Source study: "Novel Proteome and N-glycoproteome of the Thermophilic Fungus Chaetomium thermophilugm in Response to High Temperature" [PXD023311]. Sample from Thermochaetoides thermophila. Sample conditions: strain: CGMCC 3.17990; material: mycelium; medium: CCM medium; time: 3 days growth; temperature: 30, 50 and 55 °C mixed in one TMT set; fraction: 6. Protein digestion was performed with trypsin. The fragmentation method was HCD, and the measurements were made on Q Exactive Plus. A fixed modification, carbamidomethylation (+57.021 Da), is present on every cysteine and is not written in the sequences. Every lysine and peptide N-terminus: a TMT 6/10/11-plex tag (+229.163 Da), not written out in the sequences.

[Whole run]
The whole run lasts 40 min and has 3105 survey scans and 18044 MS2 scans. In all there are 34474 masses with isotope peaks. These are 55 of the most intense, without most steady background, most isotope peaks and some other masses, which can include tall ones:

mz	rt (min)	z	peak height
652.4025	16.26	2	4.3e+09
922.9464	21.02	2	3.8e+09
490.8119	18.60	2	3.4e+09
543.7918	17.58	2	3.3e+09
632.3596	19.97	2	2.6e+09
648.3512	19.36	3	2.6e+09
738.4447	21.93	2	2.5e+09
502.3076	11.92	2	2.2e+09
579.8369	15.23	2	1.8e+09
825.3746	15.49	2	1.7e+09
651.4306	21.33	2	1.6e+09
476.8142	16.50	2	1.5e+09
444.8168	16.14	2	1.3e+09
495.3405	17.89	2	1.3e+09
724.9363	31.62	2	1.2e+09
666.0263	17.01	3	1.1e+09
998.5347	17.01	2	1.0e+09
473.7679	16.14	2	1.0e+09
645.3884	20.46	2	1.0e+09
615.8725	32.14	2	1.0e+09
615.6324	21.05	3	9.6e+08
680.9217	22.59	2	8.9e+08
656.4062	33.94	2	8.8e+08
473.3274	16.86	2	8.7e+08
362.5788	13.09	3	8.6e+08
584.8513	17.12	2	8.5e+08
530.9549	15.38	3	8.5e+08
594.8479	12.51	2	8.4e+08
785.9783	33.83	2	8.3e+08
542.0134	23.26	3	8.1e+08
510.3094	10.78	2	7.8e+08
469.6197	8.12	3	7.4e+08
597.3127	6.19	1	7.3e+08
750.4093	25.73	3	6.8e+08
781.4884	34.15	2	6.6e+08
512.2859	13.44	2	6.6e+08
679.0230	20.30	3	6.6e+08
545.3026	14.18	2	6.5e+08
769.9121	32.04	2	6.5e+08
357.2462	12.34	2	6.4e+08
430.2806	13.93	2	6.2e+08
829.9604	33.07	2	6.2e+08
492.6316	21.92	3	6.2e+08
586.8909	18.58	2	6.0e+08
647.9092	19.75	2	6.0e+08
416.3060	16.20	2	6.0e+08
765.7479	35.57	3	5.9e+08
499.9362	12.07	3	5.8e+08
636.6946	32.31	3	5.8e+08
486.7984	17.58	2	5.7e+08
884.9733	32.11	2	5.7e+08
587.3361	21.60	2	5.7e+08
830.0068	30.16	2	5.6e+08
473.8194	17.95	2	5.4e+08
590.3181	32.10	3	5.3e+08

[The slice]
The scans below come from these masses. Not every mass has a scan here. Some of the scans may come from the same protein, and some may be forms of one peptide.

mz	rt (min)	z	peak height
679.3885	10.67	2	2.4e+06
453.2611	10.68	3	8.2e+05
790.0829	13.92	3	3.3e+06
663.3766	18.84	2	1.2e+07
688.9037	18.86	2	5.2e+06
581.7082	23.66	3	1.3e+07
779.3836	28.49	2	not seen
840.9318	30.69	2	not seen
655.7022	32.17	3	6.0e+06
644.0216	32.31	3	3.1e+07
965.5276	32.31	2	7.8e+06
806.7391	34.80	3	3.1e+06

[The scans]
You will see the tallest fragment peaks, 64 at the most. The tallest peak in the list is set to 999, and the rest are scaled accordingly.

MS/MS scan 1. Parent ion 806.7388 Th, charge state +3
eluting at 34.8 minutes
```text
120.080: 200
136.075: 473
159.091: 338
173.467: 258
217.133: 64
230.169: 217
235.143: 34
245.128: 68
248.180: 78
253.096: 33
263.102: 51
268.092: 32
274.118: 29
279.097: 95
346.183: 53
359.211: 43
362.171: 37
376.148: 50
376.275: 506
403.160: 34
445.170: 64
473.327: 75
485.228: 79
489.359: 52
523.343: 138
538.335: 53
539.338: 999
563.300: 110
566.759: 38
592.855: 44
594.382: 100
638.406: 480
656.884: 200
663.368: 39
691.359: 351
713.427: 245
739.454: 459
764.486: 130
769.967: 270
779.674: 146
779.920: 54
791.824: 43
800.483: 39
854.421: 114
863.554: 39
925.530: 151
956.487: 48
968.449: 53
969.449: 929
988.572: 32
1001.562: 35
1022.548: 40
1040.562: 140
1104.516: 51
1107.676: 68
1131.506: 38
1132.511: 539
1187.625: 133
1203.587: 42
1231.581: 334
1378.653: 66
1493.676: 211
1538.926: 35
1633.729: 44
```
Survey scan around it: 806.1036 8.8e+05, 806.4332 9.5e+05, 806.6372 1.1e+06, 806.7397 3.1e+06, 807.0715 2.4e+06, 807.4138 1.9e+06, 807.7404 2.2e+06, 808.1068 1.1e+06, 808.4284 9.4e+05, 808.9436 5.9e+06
Peptide call: EGFQYDYVFDWTVYK
How sure: 0.99
Close rivals: none
Protein: non-specific serine/threonine protein kinase (CTHT_0007940, G0RZX2, Chaetomium thermophilum)
Explained peaks:
376.275: y(1)
539.338: y(2)
638.406: y(3)
739.454: y(4)
925.530: y(5)
1040.562: y(6)
1187.625: y(7)
359.211: b(1)
563.300: b(3)
691.359: b(4)
854.421: b(5)
969.449: b(6)
1132.511: b(7)
1231.581: b(8)
1378.653: b(9)
1493.676: b(10)
1022.548: y(6)-H2O
663.368: a(4)
1104.516: a(7)
1203.587: a(8)
263.102: internal FD
279.097: internal YD
362.171: internal VFD
403.160: internal DWT
120.080: Imm-F
136.075: Imm-Y
159.091: Imm-W
230.169: intact tag

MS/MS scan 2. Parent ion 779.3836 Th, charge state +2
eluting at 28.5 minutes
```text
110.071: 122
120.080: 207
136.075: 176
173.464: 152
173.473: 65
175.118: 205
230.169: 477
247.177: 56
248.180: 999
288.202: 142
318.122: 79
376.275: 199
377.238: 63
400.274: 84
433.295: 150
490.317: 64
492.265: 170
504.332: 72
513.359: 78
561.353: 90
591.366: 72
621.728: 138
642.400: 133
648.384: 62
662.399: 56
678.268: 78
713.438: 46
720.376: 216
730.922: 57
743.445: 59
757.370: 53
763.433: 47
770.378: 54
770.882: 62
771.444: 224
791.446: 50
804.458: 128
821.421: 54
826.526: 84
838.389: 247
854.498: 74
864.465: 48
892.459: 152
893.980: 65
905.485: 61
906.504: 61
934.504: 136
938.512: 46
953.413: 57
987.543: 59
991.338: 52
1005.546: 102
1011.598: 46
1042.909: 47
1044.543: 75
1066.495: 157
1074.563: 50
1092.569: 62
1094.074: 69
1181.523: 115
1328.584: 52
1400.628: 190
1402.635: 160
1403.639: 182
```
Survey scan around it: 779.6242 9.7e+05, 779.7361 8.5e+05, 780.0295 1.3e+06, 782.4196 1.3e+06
Peptide call: FDLDTAISMCR
How sure: 0.99
Close rivals: none
Protein: E3 ubiquitin-protein ligase PEP5 (CTHT_0015500, G0S204, Chaetomium thermophilum)
Explained peaks:
175.118: y(1)
838.389: y(7)
953.413: y(8)
1066.495: y(9)
1181.523: y(10)
377.238: b(1)
492.265: b(2)
720.376: b(4)
821.421: b(5)
892.459: b(6)
1005.546: b(7)
1092.569: b(8)
318.122: y(2)-NH3
987.543: b(7)-H2O
1074.563: b(8)-H2O
864.465: a(6)
770.378: prec-H2O^2+
120.080: Imm-F
230.169: intact tag
770.882: prec-H2O^2+ isotope

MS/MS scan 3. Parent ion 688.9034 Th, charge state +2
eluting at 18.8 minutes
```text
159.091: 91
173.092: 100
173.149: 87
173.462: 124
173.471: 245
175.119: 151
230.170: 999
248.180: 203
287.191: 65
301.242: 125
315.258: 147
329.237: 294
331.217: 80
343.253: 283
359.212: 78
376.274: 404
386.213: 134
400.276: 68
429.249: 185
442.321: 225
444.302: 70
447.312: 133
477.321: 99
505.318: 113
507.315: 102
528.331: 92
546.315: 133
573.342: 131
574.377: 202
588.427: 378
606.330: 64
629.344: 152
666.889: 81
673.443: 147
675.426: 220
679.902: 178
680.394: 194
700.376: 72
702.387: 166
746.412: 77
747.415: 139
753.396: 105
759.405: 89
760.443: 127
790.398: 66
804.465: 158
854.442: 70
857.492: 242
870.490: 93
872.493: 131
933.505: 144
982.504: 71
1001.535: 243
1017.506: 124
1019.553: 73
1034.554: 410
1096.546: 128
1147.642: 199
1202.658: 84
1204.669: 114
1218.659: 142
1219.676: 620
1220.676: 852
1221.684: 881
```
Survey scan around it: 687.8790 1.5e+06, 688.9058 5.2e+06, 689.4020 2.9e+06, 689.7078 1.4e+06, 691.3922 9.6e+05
Peptide call: LTEEGLEK
How sure: 0.99
Close rivals: none
Protein: Structural maintenance of chromosomes protein (CTHT_0033000, G0S5H7, Chaetomium thermophilum)
Explained peaks:
376.274: y(1)
505.318: y(2)
675.426: y(4)
804.465: y(5)
933.505: y(6)
1034.554: y(7)
343.253: b(1)
444.302: b(2)
573.342: b(3)
702.387: b(4)
759.405: b(5)
872.493: b(6)
1001.535: b(7)
315.258: a(1)
679.902: prec-H2O^2+
680.394: prec-NH3^2+
230.170: intact tag
Probably co-isolated: TTSSFTQNLPPTDAK, 3+, precursor 689.38. Ions: y(2) 447.312, b(4) 606.330, b(5) 753.396, y(5) 760.443, b(6) 854.442, y(6) 857.492, b(7) 982.504, b(8) 1096.546

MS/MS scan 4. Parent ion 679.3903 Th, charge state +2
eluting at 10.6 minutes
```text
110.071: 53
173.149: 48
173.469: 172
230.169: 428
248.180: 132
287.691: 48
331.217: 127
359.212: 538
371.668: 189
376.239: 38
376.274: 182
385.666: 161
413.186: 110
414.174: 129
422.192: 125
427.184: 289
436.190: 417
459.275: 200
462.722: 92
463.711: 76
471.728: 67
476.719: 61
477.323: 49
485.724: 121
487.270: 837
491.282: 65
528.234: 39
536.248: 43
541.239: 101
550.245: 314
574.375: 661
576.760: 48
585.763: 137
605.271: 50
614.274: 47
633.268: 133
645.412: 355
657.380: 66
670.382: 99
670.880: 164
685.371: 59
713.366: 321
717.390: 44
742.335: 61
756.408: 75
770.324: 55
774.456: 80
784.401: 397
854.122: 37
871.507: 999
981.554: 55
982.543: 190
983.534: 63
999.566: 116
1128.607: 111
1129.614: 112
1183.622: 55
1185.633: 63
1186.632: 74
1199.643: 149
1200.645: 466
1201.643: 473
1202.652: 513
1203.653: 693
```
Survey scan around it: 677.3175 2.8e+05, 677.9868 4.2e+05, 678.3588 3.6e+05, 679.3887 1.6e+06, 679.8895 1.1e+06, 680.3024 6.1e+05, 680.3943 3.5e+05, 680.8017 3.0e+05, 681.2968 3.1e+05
Peptide call: EQPEAPTK
How sure: 0.99
Close rivals: none
Protein: GTPase-activator protein for rho-like GTPases-like protein (CTHT_0057270, G0SCH7, Chaetomium thermophilum)
Explained peaks:
376.274: y(1)
477.323: y(2)
574.375: y(3)
645.412: y(4)
774.456: y(5)
871.507: y(6)
999.566: y(7)
359.212: b(1)
487.270: b(2)
713.366: b(4)
784.401: b(5)
981.554: y(7)-H2O
982.543: y(7)-NH3
491.282: y(7)-H2O^2+
331.217: a(1)
459.275: a(2)
685.371: a(4)
756.408: a(5)
670.382: prec-H2O^2+
670.880: prec-NH3^2+
230.169: intact tag

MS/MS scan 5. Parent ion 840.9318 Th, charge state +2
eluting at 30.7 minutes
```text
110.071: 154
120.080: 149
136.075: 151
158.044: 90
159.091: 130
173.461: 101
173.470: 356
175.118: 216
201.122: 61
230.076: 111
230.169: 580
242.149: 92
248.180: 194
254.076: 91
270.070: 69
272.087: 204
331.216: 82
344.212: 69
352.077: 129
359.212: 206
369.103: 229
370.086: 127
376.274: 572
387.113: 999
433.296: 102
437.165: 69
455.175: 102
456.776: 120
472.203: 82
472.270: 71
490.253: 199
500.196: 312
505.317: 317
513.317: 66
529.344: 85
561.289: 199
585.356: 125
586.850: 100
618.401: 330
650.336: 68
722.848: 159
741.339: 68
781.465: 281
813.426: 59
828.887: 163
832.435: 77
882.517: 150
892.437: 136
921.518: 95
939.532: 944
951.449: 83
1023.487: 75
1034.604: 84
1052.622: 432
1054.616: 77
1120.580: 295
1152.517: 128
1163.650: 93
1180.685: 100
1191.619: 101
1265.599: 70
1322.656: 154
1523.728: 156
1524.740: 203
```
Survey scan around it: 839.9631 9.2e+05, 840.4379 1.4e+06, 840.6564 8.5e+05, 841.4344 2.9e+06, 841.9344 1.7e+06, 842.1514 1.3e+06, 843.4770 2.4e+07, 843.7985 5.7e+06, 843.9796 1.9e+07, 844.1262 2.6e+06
Peptide call: EMAPYAMELLQR
How sure: 0.99
Close rivals: none
Protein: Importin N-terminal domain-containing protein (CTHT_0068110, G0SGZ5, Chaetomium thermophilum)
Explained peaks:
175.118: y(1)
529.344: y(4)
1120.580: y(9)
1191.619: y(10)
1322.656: y(11)
359.212: b(1)
490.253: b(2)
561.289: b(3)
892.437: b(6)
1023.487: b(7)
1152.517: b(8)
1265.599: b(9)
331.216: a(1)
136.075: Imm-Y
230.169: intact tag

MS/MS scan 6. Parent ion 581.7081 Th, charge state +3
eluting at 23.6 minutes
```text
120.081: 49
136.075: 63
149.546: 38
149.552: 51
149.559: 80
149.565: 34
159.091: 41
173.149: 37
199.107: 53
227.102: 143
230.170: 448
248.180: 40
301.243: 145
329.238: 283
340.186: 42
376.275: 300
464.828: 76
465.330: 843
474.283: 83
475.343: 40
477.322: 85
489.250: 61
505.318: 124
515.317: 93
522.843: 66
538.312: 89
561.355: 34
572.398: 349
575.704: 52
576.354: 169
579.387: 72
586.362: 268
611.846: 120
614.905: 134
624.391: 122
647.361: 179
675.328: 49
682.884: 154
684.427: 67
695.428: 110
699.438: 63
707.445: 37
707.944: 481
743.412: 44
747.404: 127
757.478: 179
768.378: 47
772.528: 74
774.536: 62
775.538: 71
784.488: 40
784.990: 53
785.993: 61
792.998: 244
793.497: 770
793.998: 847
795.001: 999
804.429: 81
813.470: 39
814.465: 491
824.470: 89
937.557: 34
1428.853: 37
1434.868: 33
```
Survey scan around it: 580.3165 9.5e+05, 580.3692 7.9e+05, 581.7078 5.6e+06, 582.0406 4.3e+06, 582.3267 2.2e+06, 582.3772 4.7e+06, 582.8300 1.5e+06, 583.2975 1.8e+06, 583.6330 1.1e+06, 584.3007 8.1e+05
Peptide call: VWALDKPVK
How sure: 0.99
Close rivals: none
Protein: E3 ubiquitin-protein ligase PEP5 (CTHT_0015500, G0S204, Chaetomium thermophilum)
Explained peaks:
376.275: y(1)
475.343: y(2)
572.398: y(3)
465.330: y(4)^2+
522.843: y(5)^2+
579.387: y(6)^2+
614.905: y(7)^2+
707.944: y(8)^2+
329.238: b(1)
515.317: b(2)
699.438: b(4)
814.465: b(5)
684.427: b(8)^2+
301.243: a(1)
575.704: prec-H2O^3+
159.091: Imm-W
230.170: intact tag

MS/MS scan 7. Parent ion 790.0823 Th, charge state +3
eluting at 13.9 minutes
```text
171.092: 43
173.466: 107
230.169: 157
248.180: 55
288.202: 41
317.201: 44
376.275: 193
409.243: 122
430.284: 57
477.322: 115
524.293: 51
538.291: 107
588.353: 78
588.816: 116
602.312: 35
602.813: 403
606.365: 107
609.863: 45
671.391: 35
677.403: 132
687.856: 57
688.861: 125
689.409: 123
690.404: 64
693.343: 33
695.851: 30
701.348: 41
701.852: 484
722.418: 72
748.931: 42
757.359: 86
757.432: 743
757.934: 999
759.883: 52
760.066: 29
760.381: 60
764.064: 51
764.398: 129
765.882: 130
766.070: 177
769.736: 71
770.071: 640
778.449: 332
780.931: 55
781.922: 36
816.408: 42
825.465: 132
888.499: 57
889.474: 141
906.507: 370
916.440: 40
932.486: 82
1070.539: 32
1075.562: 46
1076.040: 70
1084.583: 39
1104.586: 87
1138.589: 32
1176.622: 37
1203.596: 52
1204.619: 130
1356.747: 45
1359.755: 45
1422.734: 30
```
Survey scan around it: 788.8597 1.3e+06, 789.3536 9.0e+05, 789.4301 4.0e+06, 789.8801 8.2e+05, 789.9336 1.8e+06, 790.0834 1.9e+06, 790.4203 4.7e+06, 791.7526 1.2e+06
Peptide call: unidentified

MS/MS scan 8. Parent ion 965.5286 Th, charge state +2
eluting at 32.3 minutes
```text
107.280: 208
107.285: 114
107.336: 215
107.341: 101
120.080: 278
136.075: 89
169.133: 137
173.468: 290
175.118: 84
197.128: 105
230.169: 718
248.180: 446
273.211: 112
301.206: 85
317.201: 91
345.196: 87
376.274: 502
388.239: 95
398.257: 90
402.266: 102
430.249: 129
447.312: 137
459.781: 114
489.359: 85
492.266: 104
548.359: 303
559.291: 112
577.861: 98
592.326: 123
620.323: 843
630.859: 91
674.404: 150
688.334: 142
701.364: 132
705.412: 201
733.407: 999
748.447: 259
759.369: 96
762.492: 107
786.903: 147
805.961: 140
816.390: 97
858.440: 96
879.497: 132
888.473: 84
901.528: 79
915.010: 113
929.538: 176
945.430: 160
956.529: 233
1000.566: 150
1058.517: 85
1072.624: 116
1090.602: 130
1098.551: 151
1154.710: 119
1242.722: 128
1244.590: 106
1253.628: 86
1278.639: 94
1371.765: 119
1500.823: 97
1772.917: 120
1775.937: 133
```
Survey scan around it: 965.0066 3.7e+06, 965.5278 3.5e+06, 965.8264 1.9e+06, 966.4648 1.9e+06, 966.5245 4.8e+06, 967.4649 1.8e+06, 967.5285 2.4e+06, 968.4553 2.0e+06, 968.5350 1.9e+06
Peptide call: AEEEAVAVVEYIK plus a sodium ion in place of a proton (+21.982 Da), site not determined
How sure: 0.90
Close rivals: none
Protein: Dihydrolipoamide dehydrogenase (CTHT_0048590, G0SB20, Chaetomium thermophilum)
Explained peaks:
376.274: y(1)
489.359: y(2)
1072.624: y(7)
1242.722: y(9)
1371.765: y(10)
301.206: b(1)
430.249: b(2)
559.291: b(3)
688.334: b(4)
759.369: b(5)
858.440: b(6)
1278.639: b(10)
273.211: a(1)
956.529: prec-H2O^2+
136.075: Imm-Y
230.169: intact tag

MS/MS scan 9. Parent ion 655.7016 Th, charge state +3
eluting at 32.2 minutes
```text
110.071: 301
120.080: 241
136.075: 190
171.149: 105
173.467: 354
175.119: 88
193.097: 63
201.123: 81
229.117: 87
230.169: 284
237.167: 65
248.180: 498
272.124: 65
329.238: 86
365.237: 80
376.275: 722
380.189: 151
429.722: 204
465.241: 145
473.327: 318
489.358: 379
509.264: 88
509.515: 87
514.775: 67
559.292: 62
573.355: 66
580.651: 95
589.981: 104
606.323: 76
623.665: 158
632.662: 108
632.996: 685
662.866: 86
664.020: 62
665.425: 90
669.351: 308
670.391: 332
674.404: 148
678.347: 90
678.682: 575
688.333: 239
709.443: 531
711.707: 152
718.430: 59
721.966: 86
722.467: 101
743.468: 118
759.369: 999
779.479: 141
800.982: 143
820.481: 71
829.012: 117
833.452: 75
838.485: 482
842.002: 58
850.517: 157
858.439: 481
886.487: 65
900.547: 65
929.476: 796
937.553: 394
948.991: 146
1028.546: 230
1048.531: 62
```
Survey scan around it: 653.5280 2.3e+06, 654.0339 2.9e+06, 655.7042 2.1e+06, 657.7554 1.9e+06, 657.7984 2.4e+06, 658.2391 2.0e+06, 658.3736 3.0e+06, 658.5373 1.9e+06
Peptide call: none found

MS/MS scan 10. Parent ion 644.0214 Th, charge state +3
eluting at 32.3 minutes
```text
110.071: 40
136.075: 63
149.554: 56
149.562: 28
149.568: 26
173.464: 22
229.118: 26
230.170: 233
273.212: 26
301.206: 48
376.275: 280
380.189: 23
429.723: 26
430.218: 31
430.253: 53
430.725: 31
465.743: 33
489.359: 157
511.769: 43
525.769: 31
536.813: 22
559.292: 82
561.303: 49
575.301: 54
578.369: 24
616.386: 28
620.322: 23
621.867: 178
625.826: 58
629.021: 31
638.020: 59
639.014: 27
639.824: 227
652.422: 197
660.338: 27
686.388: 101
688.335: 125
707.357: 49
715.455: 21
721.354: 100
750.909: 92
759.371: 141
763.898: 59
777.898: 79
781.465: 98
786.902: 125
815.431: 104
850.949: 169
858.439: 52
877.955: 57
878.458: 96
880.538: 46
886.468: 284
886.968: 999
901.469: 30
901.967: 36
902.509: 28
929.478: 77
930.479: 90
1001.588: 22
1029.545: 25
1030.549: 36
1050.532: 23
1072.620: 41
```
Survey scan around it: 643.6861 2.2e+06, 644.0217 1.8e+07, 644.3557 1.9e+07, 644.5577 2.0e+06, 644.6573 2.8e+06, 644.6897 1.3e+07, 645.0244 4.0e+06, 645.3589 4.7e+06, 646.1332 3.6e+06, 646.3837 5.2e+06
The same neutral mass and time as scan 8, whose b(2), b(3), b(4), b(5), b(6), y(2) and y(7) recur. So this is probably the same peptide, although on its own this scan gives no match.
Peptide call: none found

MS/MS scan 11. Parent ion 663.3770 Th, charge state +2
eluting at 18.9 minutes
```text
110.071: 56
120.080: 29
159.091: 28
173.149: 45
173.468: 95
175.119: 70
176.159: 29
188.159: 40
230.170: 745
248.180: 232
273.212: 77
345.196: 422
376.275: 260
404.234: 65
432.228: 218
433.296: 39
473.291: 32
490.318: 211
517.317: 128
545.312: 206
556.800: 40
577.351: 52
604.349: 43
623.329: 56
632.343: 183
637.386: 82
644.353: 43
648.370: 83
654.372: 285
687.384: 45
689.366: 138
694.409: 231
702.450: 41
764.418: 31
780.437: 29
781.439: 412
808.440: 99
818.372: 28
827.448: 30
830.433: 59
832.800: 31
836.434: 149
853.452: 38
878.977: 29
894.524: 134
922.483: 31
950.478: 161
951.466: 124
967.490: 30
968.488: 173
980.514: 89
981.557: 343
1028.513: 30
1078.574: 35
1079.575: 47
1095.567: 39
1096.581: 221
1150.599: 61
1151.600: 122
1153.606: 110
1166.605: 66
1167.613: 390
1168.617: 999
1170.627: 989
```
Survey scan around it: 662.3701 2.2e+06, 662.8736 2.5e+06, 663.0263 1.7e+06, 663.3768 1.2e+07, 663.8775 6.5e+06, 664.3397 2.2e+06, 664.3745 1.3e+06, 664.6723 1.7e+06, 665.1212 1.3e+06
Peptide call: DSLSGFNK
How sure: 0.99
Close rivals: none
Protein: Importin N-terminal domain-containing protein (CTHT_0068110, G0SGZ5, Chaetomium thermophilum)
Explained peaks:
376.275: y(1)
490.318: y(2)
637.386: y(3)
694.409: y(4)
781.439: y(5)
894.524: y(6)
981.557: y(7)
345.196: b(1)
432.228: b(2)
545.312: b(3)
632.343: b(4)
689.366: b(5)
836.434: b(6)
950.478: b(7)
473.291: y(2)-NH3
764.418: y(5)-NH3
404.234: a(2)
517.317: a(3)
604.349: a(4)
808.440: a(6)
922.483: a(7)
654.372: prec-H2O^2+
120.080: Imm-F
230.170: intact tag

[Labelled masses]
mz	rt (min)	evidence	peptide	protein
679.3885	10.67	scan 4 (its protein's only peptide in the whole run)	EQPEAPTK	GTPase-activator protein for rho-like GTPases-like protein (G0SCH7) (rests on one peptide)
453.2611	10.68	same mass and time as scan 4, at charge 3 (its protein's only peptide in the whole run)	EQPEAPTK	GTPase-activator protein for rho-like GTPases-like protein (G0SCH7) (rests on one peptide)
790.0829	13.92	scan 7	not assigned	-
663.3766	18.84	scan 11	DSLSGFNK	Importin N-terminal domain-containing protein (G0SGZ5)
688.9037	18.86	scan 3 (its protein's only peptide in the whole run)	LTEEGLEK	Structural maintenance of chromosomes protein (G0S5H7) (rests on one peptide)
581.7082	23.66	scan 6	VWALDKPVK	E3 ubiquitin-protein ligase PEP5 (G0S204)
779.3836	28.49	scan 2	FDLDTAISMCR	E3 ubiquitin-protein ligase PEP5 (G0S204)
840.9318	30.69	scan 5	EMAPYAMELLQR	Importin N-terminal domain-containing protein (G0SGZ5)
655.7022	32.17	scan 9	not assigned	-
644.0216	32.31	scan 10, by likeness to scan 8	AEEEAVAVVEYIK with a sodium ion in place of a proton (+21.982 Da); the site is not settled	CTHT_0048590
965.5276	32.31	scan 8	AEEEAVAVVEYIK plus a sodium ion in place of a proton (+21.982 Da), site not determined	CTHT_0048590
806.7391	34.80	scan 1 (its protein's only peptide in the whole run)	EGFQYDYVFDWTVYK	non-specific serine/threonine protein kinase (G0RZX2) (rests on one peptide)

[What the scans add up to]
- Scans 2 and 6: 2 peptides of E3 ubiquitin-protein ligase PEP5 (CTHT_0015500, G0S204, Chaetomium thermophilum). These scans cover residues 105-113 and 479-489 of its 999 residues.
- Scans 5 and 11: 2 peptides of Importin N-terminal domain-containing protein (CTHT_0068110, G0SGZ5, Chaetomium thermophilum). These scans cover residues 19-26 and 786-797 of its 938 residues.